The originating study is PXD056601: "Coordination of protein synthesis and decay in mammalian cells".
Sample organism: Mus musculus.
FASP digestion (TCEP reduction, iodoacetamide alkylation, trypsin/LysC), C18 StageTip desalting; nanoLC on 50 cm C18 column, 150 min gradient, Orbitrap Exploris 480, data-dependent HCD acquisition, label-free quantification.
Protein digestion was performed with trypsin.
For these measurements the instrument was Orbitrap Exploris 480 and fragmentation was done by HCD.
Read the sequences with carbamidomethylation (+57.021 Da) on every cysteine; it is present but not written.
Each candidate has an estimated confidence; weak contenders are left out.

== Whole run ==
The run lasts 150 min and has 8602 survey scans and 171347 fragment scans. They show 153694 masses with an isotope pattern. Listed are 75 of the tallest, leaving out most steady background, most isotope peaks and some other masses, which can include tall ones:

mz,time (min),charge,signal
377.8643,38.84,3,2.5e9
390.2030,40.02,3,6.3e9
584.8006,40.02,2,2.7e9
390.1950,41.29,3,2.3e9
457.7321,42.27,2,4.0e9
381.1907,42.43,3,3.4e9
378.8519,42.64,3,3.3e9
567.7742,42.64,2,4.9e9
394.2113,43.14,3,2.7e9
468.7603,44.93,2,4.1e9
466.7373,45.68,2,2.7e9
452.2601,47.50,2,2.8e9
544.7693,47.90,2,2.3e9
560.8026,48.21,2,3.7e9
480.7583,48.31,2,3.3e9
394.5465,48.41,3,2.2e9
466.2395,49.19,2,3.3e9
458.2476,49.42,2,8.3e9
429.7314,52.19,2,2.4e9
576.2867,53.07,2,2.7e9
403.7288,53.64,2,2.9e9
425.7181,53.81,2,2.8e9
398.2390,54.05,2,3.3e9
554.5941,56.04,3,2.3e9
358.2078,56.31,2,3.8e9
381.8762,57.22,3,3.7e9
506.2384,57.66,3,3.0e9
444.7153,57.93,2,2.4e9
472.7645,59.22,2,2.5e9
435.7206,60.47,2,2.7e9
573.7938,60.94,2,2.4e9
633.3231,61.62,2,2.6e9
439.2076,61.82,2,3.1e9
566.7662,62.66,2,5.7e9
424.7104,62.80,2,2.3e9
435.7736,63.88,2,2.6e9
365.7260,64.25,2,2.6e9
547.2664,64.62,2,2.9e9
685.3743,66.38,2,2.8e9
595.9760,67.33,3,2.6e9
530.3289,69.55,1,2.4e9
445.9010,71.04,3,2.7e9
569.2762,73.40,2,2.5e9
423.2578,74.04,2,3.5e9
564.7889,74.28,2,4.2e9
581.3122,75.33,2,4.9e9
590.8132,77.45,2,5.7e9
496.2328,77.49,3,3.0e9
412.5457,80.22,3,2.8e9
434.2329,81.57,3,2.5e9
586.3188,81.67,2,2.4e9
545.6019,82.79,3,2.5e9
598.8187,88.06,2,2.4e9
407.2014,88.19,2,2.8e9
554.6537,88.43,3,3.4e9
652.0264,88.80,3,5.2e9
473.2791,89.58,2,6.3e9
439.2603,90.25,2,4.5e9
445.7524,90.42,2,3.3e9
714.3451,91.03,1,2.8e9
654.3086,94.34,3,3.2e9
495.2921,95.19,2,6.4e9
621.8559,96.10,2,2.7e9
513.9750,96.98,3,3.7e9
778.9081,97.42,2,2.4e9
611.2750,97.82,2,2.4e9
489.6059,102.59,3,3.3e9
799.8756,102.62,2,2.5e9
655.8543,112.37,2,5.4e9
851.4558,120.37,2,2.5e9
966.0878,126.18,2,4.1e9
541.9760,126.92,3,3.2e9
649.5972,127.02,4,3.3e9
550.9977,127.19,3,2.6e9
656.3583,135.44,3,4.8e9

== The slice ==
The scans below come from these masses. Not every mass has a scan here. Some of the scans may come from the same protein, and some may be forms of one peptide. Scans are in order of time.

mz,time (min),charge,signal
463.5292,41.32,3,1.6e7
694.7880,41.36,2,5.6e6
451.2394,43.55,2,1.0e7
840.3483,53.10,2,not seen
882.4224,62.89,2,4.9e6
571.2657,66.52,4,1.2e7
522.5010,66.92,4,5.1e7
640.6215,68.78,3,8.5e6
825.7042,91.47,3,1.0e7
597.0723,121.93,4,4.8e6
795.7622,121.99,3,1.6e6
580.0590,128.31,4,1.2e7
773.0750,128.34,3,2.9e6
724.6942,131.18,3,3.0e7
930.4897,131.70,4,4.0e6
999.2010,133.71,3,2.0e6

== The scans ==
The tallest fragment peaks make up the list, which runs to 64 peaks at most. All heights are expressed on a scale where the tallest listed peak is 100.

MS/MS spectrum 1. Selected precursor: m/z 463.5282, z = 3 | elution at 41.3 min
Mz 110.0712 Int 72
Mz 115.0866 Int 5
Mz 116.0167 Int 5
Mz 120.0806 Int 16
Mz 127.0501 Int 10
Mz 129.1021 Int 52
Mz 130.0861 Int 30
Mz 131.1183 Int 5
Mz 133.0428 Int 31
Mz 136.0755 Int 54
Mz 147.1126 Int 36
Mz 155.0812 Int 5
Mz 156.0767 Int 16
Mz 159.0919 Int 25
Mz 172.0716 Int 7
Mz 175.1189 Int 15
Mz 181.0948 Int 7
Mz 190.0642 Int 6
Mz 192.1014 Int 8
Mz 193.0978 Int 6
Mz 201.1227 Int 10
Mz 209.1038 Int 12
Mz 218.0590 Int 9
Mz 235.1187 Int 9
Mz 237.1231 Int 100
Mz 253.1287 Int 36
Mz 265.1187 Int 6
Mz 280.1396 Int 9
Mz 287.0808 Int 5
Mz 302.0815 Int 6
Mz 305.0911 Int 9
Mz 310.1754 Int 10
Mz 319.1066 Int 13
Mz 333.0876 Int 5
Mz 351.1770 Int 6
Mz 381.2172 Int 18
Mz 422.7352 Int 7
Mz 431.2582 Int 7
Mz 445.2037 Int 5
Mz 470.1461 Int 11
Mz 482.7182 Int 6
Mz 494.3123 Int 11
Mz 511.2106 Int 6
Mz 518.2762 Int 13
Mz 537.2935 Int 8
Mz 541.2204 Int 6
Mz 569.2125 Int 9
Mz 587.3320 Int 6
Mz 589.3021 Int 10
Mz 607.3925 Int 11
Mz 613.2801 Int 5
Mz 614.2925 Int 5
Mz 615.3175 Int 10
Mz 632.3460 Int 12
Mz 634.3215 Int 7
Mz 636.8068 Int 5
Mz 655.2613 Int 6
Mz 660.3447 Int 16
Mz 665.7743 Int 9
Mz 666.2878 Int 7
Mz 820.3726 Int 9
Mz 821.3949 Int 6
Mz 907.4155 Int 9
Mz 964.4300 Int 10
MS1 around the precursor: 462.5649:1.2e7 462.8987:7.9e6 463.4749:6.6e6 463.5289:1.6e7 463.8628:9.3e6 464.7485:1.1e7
Peak labels:
110.07  immonium H
129.10  y1-H2O
130.09  y1-NH3
133.04  immonium C(cam)
136.08  immonium Y
147.11  y1
190.06  CG-CO internal
209.10  AH internal
218.06  CG internal
237.12  a2
265.12  b2
280.14  AAH internal
287.08  CGS-H2O internal
305.09  CGS internal
310.18  y2
319.11  SCA internal
351.18  AAHA internal
381.22  y3
445.20  y8-H2O^2
482.72  y9^2
518.28  y4
569.21  b5
589.30  y5
660.34  y6
820.37  y7
907.42  y8
964.43  y9
What it could be:
- TYCGSCAAHAYK, 0.99

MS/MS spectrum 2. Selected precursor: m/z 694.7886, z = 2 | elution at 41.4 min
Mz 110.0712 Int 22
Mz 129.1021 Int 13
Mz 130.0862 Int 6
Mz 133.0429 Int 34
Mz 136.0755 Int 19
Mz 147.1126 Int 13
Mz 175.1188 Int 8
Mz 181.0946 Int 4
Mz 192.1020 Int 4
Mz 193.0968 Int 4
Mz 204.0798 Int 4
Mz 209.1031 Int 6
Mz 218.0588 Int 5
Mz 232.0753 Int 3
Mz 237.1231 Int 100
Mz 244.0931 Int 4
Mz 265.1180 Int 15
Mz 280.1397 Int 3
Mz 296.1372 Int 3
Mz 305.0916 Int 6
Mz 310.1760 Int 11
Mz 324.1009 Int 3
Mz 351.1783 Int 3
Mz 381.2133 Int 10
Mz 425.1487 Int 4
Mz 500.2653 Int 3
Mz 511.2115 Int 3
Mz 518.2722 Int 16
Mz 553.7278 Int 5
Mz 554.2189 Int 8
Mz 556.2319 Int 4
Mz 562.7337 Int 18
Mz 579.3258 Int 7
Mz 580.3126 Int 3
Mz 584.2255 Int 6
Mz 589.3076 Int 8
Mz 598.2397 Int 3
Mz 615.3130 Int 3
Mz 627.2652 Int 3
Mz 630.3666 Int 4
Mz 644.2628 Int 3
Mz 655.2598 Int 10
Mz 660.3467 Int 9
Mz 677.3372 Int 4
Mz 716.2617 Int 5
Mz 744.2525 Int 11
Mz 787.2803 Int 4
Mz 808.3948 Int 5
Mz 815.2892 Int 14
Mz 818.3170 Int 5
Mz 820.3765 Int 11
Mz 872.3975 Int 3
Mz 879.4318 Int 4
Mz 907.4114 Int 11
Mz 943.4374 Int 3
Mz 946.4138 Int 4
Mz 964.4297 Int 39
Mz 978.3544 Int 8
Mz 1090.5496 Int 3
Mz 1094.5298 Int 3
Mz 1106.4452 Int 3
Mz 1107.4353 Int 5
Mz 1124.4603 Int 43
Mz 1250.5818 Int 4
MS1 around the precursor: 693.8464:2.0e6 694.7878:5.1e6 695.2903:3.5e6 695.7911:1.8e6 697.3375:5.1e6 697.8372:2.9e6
The same neutral mass as scan 1, at another charge and at about the same time. The peaks in common include scan 1's y2, y3, y4, y5, y6, y7, y8 and y9.
Peak labels:
110.07  immonium H
129.10  y1-H2O
130.09  y1-NH3
133.04  immonium C(cam)
136.08  immonium Y
147.11  y1
204.08  CA-CO internal
209.10  AH internal
218.06  CG internal
232.08  CA internal
237.12  a2
265.12  b2
280.14  AAH internal
305.09  CGS internal
310.18  y2
324.10  YC internal
351.18  AAHA internal
381.21  y3
425.15  b3
518.27  y4
553.73  y10-H2O^2
554.22  y10-NH3^2
562.73  y10^2
589.31  y5
644.26  y11^2
660.35  y6
820.38  y7
907.41  y8
946.41  y9-H2O
964.43  y9
1106.45  y10-H2O
1107.44  y10-NH3
1124.46  y10
What it could be:
- TYCGSCAAHAYK, 0.99

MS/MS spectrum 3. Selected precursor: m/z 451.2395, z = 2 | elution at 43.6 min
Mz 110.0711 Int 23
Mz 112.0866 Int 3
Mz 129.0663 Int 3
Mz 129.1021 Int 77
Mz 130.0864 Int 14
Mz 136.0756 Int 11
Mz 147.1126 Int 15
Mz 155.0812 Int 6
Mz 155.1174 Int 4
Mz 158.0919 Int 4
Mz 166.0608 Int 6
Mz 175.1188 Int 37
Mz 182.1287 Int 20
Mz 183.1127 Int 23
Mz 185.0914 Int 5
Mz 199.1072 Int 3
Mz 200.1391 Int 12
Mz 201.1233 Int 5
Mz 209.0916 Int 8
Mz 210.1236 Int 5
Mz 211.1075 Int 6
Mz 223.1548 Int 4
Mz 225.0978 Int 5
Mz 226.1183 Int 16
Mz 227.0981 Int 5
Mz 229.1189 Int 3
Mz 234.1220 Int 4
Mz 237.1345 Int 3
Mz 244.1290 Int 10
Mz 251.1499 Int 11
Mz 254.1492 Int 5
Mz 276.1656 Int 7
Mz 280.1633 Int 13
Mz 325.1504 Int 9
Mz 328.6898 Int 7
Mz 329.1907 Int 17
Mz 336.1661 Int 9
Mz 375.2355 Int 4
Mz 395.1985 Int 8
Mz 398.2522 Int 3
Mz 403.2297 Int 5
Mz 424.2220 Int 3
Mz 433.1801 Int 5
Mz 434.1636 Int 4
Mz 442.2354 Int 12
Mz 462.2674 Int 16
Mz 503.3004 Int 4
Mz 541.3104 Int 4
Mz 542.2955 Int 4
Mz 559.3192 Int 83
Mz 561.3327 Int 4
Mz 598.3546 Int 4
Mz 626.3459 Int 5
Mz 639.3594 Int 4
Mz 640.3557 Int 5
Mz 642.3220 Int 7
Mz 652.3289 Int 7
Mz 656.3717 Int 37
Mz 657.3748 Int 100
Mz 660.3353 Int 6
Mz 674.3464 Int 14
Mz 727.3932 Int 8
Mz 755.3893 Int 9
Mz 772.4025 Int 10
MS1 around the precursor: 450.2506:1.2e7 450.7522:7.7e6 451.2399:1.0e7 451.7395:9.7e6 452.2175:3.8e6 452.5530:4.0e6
Peak labels:
112.09  immonium R-NH3
158.09  y1-NH3
175.12  y1
200.14  a2
210.12  b2-H2O
211.11  b2-NH3
276.17  y2
280.16  y5^2
325.15  b3-H2O
375.24  y3
442.24  parent-H2O^2
462.27  y4
541.31  y5-H2O
542.30  y5-NH3
559.32  y5
674.35  y6
What it could be:
- QVDPSVTR, 0.99

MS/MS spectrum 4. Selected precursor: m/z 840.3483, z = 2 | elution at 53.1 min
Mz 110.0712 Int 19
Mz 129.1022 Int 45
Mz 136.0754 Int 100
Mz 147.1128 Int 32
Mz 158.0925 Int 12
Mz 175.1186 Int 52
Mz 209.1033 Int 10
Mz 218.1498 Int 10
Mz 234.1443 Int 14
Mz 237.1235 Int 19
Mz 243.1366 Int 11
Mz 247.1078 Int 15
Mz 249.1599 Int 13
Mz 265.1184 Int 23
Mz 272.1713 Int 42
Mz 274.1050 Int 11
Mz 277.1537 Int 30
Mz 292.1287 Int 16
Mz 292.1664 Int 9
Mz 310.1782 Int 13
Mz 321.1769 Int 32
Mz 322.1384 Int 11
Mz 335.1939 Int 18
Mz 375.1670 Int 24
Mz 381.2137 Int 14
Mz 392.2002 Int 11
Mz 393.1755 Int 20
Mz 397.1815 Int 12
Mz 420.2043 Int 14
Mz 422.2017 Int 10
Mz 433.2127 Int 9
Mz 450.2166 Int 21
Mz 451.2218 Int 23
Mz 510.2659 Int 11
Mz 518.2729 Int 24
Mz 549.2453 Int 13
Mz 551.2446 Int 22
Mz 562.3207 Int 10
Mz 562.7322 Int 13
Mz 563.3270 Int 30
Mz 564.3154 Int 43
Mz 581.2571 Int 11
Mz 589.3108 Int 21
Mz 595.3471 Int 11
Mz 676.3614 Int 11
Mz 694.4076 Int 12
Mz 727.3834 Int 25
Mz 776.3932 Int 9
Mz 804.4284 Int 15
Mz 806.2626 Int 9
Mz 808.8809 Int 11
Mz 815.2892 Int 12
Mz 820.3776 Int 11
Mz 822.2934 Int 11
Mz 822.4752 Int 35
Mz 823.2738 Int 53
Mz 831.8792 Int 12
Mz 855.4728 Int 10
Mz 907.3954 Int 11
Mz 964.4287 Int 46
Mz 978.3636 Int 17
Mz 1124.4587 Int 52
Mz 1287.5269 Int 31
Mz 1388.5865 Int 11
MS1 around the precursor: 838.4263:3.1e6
Against scan 1, the neutral mass is about 291.12 Da heavier. The peaks in common include scan 1's y1, y2, y3, y4, y5, y7 and y9.
Peak labels:
110.07  immonium H
129.10  y1-H2O
136.08  immonium Y
147.11  y1
292.13  b3
292.17  y2-H2O
310.18  y2
322.14  GYT internal
375.17  b4-H2O
381.21  y3
393.18  b4
518.27  y4
562.73  y10^2
589.31  y5
820.38  y7
964.43  y9
1124.46  y10
1287.53  y11
1388.59  y12
What it could be:
- AGYTYCGSCAAHAYK, 0.99

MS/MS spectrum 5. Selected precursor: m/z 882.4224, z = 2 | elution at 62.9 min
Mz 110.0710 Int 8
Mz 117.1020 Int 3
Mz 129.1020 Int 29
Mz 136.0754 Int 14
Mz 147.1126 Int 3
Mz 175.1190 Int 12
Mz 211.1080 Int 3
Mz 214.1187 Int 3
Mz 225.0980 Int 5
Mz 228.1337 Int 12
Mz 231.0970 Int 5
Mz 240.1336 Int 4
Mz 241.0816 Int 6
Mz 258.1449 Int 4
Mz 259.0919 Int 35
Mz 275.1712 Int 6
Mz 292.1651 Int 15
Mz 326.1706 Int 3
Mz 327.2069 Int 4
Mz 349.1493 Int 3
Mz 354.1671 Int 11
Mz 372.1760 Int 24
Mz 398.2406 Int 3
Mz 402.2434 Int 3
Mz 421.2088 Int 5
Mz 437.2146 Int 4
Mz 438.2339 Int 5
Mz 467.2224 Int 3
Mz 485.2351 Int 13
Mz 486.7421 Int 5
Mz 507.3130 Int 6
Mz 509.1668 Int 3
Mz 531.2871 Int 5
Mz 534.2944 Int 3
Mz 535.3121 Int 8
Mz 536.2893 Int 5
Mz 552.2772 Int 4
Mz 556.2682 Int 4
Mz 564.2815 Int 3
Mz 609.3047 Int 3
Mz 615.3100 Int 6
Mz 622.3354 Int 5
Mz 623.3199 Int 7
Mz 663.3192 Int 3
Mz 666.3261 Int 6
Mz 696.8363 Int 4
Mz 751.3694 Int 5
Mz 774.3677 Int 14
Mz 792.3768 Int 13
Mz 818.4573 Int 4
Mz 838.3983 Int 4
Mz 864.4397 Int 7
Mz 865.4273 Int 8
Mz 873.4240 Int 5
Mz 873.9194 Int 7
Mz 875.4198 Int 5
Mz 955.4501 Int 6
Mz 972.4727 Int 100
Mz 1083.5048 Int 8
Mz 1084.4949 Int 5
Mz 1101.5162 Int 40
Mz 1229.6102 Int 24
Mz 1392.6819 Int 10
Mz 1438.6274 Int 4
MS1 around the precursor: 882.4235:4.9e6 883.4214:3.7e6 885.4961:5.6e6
Peak labels:
136.08  immonium Y
175.12  y1
228.13  LN internal
231.10  a2
240.13  KE-H2O internal
241.08  b2-H2O
258.14  KE internal
259.09  b2
292.17  YK internal
354.17  b3-H2O
372.18  b3
402.24  y3
421.21  YKE internal
486.74  y8^2
531.29  y4
534.29  ELYK internal
615.31  y10^2
696.84  y11^2
774.37  y6
792.38  b6
873.42  parent-H2O^2
873.92  parent-NH3^2
875.42  y7
955.45  y8-NH3
972.47  y8
1083.50  y9-H2O
1084.49  y9-NH3
1101.52  y9
1229.61  y10
1392.68  y11
What it could be:
- EELYKEPTNEELNR, 0.99

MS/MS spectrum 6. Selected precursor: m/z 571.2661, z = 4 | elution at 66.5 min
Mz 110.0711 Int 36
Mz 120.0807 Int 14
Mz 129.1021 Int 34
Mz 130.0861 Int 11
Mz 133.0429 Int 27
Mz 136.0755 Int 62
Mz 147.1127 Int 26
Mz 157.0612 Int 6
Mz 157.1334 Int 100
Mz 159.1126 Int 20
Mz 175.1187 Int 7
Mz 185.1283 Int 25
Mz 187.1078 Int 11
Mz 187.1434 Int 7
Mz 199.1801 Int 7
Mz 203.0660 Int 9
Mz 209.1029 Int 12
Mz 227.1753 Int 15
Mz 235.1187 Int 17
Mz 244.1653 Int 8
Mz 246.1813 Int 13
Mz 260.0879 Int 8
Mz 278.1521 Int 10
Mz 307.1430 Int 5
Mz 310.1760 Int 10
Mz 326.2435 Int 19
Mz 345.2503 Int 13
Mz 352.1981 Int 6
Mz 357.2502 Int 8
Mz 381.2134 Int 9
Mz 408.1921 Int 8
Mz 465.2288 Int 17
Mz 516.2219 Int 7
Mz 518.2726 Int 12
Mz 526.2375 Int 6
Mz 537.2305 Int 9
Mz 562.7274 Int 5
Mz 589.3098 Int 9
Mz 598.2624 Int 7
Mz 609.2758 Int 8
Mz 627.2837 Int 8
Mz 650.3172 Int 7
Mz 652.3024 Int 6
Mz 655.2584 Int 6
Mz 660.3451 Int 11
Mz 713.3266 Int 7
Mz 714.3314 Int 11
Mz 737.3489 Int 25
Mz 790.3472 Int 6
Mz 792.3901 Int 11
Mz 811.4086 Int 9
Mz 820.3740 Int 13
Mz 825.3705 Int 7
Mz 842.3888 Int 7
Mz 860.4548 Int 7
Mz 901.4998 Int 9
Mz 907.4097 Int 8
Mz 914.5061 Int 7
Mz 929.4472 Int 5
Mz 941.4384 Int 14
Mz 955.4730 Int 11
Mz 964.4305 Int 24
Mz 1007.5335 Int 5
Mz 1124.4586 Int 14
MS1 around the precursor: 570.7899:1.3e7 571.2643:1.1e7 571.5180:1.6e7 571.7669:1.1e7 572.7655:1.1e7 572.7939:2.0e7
Compared with scan 4, the neutral mass is about 602.35 Da heavier. Recurring here: that scan's y1, y2, y3, y4, y5, y7, y9 and y10.
Peak labels:
110.07  immonium H
129.10  y1-H2O
130.09  y1-NH3
133.04  immonium C(cam)
136.08  immonium Y
147.11  y1
157.13  a2
185.13  b2
199.18  II-CO internal
209.10  HA internal
227.18  II internal
235.12  PH internal
310.18  y2
381.21  y3
518.27  y4
526.24  PHAGY internal
589.31  y5
627.28  PHAGYT internal
660.35  y6
820.37  y7
907.41  y8
964.43  y9
1124.46  y10
What it could be:
- AIIAPHAGYTYCGSCAAHAYK, 0.99

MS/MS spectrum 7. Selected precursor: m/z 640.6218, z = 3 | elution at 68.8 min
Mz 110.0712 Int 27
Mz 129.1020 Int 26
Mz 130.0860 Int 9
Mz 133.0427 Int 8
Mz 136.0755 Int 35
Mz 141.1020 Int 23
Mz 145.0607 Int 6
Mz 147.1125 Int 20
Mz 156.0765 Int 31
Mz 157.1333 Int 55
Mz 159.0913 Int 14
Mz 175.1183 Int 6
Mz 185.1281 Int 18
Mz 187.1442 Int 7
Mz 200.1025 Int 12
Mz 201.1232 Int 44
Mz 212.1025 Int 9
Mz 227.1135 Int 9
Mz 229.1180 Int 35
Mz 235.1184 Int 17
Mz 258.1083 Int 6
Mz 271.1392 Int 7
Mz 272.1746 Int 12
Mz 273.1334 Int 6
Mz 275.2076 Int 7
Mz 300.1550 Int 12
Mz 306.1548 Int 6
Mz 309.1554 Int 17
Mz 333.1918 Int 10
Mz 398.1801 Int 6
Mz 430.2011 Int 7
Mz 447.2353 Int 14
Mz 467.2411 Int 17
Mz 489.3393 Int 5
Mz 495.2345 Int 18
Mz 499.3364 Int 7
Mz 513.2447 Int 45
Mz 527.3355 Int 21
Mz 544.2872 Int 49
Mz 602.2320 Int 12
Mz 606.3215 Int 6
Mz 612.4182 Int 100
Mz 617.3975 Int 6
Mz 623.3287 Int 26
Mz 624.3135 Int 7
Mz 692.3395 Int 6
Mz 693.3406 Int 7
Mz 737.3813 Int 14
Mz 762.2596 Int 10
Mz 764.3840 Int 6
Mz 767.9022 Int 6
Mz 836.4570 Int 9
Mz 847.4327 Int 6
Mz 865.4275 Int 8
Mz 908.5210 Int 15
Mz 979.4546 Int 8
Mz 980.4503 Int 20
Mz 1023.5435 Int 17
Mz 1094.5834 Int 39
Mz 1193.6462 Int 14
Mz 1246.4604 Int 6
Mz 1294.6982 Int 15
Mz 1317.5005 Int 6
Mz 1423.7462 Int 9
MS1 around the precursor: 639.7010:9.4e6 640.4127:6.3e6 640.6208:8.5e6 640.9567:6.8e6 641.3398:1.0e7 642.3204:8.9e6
Relative to scan 6, this peptide measures about 362.19 Da lighter. Shared peaks include scan 6's b2. Shifted by that mass: scan 6's y4 to 156.08 (y1 here), y5 to 227.11 (y2 here), y9 to 602.23 (y6 here), y10 to 762.26 (y7 here).
Peak labels:
110.07  immonium H
133.04  immonium C(cam)
136.08  immonium Y
156.08  y1
157.13  a2
185.13  b2
227.11  y2
602.23  y6
762.26  y7
1246.46  y11
1317.50  y12
What it could be:
- AIIAPHAGYTYCGSCAAH, 0.80

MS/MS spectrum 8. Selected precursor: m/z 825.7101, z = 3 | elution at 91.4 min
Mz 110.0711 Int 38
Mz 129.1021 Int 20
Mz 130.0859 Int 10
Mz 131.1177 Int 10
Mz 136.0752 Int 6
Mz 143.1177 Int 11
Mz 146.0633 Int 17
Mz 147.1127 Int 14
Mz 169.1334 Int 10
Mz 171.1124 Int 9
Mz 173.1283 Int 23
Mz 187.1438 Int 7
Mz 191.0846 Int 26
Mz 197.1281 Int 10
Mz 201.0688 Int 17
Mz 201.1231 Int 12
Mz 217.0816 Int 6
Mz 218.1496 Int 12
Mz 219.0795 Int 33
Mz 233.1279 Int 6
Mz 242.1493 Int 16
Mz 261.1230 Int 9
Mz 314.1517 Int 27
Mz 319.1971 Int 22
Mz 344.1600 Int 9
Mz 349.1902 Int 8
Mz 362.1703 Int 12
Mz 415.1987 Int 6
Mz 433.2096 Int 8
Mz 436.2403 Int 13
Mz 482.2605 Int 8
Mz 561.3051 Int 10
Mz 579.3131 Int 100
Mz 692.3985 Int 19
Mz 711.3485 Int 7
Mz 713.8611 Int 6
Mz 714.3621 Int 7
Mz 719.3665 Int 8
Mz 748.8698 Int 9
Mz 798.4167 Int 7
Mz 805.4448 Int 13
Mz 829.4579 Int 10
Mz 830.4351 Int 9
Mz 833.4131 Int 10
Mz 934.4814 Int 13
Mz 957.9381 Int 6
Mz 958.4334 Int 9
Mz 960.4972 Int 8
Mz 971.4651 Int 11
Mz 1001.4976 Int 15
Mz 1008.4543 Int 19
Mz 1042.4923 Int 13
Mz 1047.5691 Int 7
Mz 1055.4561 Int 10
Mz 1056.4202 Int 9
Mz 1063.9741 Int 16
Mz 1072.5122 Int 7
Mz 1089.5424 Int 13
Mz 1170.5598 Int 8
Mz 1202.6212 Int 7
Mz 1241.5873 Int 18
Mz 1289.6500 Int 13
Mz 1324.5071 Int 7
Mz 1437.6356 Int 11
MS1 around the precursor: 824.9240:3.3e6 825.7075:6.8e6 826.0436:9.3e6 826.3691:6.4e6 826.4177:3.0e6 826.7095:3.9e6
Peak labels:
110.07  immonium H
129.10  y1-H2O
130.09  y1-NH3
136.08  immonium Y
147.11  y1
191.08  a2
201.07  b2-H2O
201.12  y2-NH3
217.08  TD internal
218.15  y2
219.08  b2
233.13  PY-CO internal
242.15  LQ internal
261.12  PY internal
314.15  b3-H2O
319.20  y3
344.16  PYT-H2O internal
362.17  PYT internal
433.21  PYTA internal
482.26  y4
561.31  y5-H2O
579.31  y5
692.40  y6
713.86  y12^2
714.36  y12^2 M+1
829.46  y7
957.94  y16^2
958.43  y16^2 M+1
960.50  y8
1008.45  y17^2
1063.97  y18-NH3^2
1072.51  y9-NH3
1089.54  y9
1202.62  y10
1289.65  y11
What it could be:
- MSLQTDEDEHSIEMHLPYTAK, 0.99

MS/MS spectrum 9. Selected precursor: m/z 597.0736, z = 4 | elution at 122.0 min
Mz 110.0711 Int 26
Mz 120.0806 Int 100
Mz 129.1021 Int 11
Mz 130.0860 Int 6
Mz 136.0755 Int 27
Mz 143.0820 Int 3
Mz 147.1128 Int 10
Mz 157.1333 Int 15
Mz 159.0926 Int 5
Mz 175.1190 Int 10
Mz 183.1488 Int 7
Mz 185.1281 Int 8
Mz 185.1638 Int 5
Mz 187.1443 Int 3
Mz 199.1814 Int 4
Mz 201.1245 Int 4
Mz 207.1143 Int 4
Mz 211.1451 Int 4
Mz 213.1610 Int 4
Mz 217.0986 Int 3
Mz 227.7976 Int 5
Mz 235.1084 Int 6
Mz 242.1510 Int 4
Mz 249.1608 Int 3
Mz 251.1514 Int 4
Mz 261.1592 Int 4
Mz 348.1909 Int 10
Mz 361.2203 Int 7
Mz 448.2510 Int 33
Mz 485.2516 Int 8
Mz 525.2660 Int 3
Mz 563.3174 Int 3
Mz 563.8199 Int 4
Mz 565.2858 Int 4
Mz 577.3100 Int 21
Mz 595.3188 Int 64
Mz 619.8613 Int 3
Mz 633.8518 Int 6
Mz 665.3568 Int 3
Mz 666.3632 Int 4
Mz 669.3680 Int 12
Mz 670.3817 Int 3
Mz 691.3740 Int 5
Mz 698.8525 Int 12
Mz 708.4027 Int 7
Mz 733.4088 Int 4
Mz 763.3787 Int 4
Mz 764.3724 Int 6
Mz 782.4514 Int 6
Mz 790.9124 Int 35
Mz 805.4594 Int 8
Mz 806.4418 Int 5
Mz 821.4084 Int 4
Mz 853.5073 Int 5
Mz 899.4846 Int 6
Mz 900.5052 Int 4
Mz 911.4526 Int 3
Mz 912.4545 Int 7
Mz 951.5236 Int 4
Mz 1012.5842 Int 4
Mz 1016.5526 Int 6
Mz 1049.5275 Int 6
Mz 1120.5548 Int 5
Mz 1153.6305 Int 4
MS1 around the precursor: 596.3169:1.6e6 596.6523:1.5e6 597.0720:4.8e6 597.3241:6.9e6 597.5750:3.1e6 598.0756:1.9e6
Peak labels:
110.07  immonium H
120.08  immonium F
136.08  immonium Y
157.13  a2
175.12  y1
183.15  PL-CO internal
185.13  b2
207.11  AY-CO internal
211.15  PL internal
235.11  AY internal
251.15  HL internal
261.16  LF internal
348.19  b3
361.22  y3
448.25  y4
485.25  YLAH internal
577.31  b10^2
595.32  y5
633.85  b11^2
669.37  b6
691.37  y6-NH3
708.40  y6
733.41  b13^2
782.45  b7
790.91  b14^2
805.46  y7
1016.55  b9
What it could be:
- ALYLAHLAYHLAQDPLFSSVR, 0.99

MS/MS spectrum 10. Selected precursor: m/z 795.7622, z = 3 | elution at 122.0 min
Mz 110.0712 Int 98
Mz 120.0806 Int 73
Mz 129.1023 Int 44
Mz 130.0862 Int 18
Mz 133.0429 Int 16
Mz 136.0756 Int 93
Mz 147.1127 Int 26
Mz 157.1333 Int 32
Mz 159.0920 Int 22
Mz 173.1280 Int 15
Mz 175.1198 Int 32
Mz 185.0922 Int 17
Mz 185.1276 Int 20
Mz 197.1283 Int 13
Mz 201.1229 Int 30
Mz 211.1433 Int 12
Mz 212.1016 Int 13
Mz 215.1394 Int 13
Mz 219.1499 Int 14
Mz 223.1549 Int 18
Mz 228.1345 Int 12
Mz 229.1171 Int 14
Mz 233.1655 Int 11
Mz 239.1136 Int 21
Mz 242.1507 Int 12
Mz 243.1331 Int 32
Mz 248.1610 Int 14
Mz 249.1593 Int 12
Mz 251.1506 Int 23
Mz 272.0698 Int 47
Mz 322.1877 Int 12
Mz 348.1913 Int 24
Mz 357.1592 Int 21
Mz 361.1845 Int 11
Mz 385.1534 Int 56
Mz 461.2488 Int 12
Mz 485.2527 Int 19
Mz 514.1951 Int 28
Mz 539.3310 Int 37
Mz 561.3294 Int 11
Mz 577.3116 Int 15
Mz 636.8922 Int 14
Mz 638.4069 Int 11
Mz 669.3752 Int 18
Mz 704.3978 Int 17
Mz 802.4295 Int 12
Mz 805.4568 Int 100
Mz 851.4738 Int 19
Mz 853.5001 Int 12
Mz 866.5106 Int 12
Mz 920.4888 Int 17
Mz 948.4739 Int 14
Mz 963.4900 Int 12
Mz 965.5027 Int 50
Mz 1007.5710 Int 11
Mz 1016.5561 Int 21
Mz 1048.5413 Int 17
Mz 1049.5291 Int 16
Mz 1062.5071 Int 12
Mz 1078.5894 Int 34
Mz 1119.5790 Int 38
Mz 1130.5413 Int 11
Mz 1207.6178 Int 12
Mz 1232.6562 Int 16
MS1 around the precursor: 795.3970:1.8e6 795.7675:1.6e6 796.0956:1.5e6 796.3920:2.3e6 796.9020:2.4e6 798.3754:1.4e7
Same neutral mass as scan 9, at another charge and at about the same time. Shared peaks include that scan's b2, b3, b6, b9, b10^2, y1 and y7.
Peak labels:
110.07  immonium H
120.08  immonium F
136.08  immonium Y
157.13  a2
175.12  y1
185.13  b2
211.14  PL internal
223.15  HL-CO internal
251.15  HL internal
322.19  LAH internal
348.19  b3
485.25  YLAH internal
577.31  b10^2
669.38  b6
802.43  y14^2
805.46  y7
853.50  b8
920.49  y8
1016.56  b9
1048.54  y9
1119.58  y10
1232.66  y11
What it could be:
- ALYLAHLAYHLAQDPLFSSVR, 0.99

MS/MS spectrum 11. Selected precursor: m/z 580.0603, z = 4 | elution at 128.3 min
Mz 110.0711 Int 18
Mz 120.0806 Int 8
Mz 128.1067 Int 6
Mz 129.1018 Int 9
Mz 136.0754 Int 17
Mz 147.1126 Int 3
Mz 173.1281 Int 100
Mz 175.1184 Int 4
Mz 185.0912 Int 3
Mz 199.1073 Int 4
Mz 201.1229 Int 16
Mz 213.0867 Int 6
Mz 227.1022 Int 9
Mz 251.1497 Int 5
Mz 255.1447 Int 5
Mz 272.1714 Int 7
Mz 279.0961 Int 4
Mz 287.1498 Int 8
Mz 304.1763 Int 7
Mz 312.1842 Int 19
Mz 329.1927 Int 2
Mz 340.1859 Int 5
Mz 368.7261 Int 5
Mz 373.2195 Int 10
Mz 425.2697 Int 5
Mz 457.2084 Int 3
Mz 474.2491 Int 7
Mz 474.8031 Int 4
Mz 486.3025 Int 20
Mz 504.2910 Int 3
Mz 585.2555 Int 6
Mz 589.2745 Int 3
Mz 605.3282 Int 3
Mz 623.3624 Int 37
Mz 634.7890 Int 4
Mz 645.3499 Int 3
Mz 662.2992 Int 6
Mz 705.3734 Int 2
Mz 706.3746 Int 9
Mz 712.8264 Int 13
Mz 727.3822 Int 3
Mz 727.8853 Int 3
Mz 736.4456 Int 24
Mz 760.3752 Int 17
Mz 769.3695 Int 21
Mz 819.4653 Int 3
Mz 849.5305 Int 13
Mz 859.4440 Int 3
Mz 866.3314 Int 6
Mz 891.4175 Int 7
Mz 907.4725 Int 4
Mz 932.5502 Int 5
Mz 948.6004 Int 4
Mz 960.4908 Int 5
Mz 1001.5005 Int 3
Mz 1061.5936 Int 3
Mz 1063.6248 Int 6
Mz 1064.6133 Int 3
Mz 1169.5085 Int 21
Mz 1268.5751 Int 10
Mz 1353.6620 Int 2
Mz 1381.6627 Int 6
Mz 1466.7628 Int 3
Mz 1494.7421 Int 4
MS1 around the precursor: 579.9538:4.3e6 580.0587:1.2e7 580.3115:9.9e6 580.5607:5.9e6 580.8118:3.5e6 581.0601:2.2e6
Peak labels:
110.07  immonium H
120.08  immonium F
136.08  immonium Y
173.13  a2
175.12  y1
199.11  TP internal
201.12  b2
251.15  IH internal
255.14  y2-NH3
272.17  y2
279.10  YD internal
304.18  FR internal
312.18  y5^2
368.73  y6^2
373.22  y3
425.27  y7^2
457.21  PPFD internal
474.80  y8^2
486.30  y4
504.29  b4
605.33  y10-NH3^2
623.36  y5
706.37  y17^3
736.45  y6
849.53  y7
907.47  y15^2
948.60  y8
960.49  b8
1063.62  y9
What it could be:
- TVFRPPFDMYDVLIHLTPR, 0.99

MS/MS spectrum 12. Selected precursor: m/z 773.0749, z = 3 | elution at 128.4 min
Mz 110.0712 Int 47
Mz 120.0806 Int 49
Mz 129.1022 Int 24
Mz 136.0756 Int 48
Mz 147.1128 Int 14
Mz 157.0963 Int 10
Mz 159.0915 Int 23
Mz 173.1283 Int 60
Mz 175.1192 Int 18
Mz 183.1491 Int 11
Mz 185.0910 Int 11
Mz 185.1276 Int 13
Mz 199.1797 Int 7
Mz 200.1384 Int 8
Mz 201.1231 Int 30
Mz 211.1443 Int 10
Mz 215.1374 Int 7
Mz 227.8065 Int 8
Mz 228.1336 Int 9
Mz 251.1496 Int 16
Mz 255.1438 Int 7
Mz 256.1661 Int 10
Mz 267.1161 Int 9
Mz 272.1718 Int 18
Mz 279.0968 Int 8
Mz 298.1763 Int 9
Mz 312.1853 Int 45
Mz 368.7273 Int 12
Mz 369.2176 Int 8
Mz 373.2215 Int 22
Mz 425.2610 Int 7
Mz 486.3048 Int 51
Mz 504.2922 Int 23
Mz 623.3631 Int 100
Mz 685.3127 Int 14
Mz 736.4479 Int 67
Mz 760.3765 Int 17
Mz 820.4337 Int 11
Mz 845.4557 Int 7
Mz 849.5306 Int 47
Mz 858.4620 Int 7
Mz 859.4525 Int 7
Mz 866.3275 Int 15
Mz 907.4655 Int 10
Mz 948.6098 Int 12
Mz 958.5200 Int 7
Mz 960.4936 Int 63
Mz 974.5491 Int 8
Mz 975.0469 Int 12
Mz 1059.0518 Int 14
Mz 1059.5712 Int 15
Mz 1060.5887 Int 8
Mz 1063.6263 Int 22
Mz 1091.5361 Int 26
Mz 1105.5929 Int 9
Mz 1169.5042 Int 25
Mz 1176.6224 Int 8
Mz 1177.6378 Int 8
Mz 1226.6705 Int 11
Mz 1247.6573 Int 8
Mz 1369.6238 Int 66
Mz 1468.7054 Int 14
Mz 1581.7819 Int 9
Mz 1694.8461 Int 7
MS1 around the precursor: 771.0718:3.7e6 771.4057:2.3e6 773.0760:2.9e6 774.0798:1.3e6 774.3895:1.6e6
Same neutral mass as scan 11, at another charge and at about the same time. Shared peaks include scan 11's y5, y5^2, y6, y6^2, y7, y8, y9 and y15^2.
Peak labels:
110.07  immonium H
120.08  immonium F
136.08  immonium Y
173.13  a2
175.12  y1
201.12  b2
215.14  LT internal
251.15  IH internal
255.14  y2-NH3
272.17  y2
279.10  YD internal
312.19  y5^2
368.73  y6^2
373.22  y3
486.30  y4
504.29  b4
623.36  y5
685.31  b11^2
736.45  y6
849.53  y7
907.47  y15^2
948.61  y8
960.49  b8
1059.05  y17^2
1063.63  y9
1091.54  b9
1369.62  b11
1468.71  b12
1581.78  b13
1694.85  b14
What it could be:
- TVFRPPFDMYDVLIHLTPR, 0.99

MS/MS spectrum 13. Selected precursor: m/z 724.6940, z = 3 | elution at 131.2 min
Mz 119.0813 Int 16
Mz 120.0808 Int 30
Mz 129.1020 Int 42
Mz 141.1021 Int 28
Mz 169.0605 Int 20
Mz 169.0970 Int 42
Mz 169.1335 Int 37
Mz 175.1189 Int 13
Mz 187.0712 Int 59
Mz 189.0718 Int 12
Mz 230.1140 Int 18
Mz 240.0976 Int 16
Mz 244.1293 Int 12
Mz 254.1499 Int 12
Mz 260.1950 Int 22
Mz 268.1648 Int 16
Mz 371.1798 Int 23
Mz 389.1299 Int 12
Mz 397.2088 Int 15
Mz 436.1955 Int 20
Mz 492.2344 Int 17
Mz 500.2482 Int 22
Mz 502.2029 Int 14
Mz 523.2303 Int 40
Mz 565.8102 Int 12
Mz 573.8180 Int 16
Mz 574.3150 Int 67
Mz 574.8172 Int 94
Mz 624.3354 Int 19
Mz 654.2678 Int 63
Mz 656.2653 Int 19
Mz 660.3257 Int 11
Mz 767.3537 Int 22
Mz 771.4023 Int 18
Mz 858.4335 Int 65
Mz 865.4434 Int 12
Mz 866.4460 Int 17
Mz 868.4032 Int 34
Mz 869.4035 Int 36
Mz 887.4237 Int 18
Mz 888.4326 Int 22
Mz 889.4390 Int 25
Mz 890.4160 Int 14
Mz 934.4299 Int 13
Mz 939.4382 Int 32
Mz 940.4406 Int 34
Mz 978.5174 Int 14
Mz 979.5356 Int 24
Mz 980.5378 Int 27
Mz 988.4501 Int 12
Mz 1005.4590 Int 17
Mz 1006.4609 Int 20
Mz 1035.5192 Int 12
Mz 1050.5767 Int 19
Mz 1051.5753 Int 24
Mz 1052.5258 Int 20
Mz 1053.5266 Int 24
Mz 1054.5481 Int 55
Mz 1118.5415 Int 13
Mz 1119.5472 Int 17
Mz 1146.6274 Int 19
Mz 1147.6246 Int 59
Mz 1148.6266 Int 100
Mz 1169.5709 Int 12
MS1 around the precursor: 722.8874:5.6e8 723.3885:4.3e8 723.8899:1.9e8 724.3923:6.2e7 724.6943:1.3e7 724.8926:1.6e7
Peak labels:
120.08  immonium F
129.10  y1-H2O
189.07  b2
260.20  y2
389.13  b4-H2O
624.34  y5
771.40  y6
858.43  y7
890.42  b8
1054.55  y9
1118.54  b10
1119.55  b10 M+1
1169.57  y10
What it could be:
- MGMSIIEQLDPVSFSNYLK, 0.90

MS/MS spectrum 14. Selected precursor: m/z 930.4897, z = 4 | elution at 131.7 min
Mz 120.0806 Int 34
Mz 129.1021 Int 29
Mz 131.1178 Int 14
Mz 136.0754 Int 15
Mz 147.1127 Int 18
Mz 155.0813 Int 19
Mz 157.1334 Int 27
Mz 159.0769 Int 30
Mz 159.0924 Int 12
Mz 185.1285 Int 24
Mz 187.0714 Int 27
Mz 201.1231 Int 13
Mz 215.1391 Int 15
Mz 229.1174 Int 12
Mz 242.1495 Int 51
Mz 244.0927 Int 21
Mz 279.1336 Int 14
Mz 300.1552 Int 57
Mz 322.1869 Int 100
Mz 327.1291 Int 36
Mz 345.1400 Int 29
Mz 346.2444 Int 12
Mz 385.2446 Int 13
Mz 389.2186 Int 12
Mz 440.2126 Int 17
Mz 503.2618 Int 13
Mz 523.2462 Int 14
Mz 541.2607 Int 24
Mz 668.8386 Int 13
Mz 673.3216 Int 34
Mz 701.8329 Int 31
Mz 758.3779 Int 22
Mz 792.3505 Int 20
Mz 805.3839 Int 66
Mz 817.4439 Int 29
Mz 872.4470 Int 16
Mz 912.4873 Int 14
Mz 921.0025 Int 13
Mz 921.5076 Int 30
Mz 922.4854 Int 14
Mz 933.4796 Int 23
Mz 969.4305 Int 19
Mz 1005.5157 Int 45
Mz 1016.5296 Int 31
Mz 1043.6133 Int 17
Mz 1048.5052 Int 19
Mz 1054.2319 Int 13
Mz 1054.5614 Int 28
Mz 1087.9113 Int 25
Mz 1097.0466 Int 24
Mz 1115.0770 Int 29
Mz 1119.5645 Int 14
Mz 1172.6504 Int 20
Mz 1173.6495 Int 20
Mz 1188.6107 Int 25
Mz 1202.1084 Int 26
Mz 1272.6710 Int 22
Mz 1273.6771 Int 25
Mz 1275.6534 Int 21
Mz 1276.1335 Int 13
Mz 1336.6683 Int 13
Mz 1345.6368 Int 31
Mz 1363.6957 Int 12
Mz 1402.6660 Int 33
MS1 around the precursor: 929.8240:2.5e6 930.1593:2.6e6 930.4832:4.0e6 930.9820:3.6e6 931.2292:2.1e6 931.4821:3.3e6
Peak labels:
120.08  immonium F
155.08  GP internal
159.08  a2
187.07  b2
201.12  ID-CO internal
215.14  TL internal
229.12  ID internal
244.09  b3
300.16  EGL internal
322.19  y2
327.13  b4-H2O
345.14  b4
385.24  LTLG internal
440.21  b5-H2O
541.26  b6-H2O
673.32  y12^2
701.83  y13^2
758.38  y14^2
805.38  y7
933.48  y8
1016.53  y28^3
1048.51  y9
1345.64  y12
1402.67  y13
What it could be:
- DAGTLTLGFLFRPEGLTSVIDLGPEADKPEAADFR, 0.90

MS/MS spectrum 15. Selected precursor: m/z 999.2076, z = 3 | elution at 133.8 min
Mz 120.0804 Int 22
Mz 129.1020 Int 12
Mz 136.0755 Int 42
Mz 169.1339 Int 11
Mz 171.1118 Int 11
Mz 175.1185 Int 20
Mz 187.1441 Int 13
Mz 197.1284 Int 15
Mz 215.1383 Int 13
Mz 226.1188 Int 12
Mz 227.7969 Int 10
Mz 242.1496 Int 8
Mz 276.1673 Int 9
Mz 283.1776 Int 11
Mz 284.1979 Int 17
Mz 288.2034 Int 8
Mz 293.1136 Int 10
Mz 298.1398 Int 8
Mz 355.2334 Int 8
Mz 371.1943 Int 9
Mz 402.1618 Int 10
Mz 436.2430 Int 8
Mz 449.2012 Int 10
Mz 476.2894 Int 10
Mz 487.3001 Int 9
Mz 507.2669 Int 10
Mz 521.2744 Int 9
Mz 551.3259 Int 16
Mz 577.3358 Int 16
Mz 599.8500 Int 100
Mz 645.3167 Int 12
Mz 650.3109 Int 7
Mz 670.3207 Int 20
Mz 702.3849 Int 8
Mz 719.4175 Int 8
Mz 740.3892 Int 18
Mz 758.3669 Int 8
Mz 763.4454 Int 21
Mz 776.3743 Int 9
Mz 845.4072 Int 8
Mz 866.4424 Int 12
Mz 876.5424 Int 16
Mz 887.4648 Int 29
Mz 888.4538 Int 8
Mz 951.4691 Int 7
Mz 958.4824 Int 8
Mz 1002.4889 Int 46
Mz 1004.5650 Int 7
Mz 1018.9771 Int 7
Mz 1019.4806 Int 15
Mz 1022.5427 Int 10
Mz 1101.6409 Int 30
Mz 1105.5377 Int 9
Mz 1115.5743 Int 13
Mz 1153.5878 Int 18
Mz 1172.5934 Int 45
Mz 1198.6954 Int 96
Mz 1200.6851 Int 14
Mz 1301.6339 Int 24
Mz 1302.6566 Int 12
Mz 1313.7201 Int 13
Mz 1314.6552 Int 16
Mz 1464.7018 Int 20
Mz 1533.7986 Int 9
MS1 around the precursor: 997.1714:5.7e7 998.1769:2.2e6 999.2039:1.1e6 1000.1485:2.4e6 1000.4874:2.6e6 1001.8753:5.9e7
Peak labels:
136.08  immonium Y
169.13  PV-CO internal
171.11  b2
175.12  y1
197.13  PV internal
226.12  PQ internal
242.15  QL internal
284.20  b3
288.20  y2
298.14  AEP internal
355.23  b4
449.20  LGYD internal
487.30  y4
551.33  y9^2
599.85  y10^2
763.45  y6
876.54  y7
1022.54  b11
1101.64  y9
1153.59  b12
1198.70  y10
1313.72  y11
1533.80  y13
What it could be:
- GLLAEPGPSSLMPVLGYDPPQLYLAQLR, 0.99
Apparently also in the isolation window: TLSSSTQASIEIDSLYEGIDFYTSITR (3+), giving b2 215.14, y2 276.17, y6 740.39, b8 776.37, y7 887.46, y8 1002.49, b11 1105.54, y9 1115.57, y10 1172.59, y11 1301.63, y12 1464.70

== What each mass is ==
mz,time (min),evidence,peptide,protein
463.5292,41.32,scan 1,TYCGSCAAHAYK,Memo1
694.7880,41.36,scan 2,TYCGSCAAHAYK,Memo1
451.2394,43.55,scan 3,QVDPSVTR,Memo1
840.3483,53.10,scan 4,AGYTYCGSCAAHAYK,Memo1
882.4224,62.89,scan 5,EELYKEPTNEELNR,Nol6
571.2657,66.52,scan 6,AIIAPHAGYTYCGSCAAHAYK,Memo1
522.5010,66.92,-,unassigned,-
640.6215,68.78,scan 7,AIIAPHAGYTYCGSCAAH (uncertain),"Memo1, if the peptide is right"
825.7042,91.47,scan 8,MSLQTDEDEHSIEMHLPYTAK,Memo1
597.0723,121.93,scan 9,ALYLAHLAYHLAQDPLFSSVR,Nol6
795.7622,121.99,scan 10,ALYLAHLAYHLAQDPLFSSVR,Nol6
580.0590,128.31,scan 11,TVFRPPFDMYDVLIHLTPR,Nol6
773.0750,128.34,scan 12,TVFRPPFDMYDVLIHLTPR,Nol6
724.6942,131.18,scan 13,MGMSIIEQLDPVSFSNYLK,Memo1
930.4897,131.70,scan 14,DAGTLTLGFLFRPEGLTSVIDLGPEADKPEAADFR,Nol6
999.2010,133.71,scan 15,GLLAEPGPSSLMPVLGYDPPQLYLAQLR,Nol6

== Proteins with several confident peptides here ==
- Scans 1, 2, 3, 4, 6, 8 and 13: 6 peptides of Protein MEMO1 (Memo1, Q91VH6). These scans cover residues 44-72, 122-142 and 219-237 of its 297 residues. Scan 7 may belong here too.
- Scans 5, 9, 10, 11, 12, 14 and 15: 5 peptides of Nucleolar protein 6 (Nol6, Q8R5K4). These scans cover residues 67-80, 213-233, 552-586, 1005-1023 and 1042-1069 of its 1152 residues.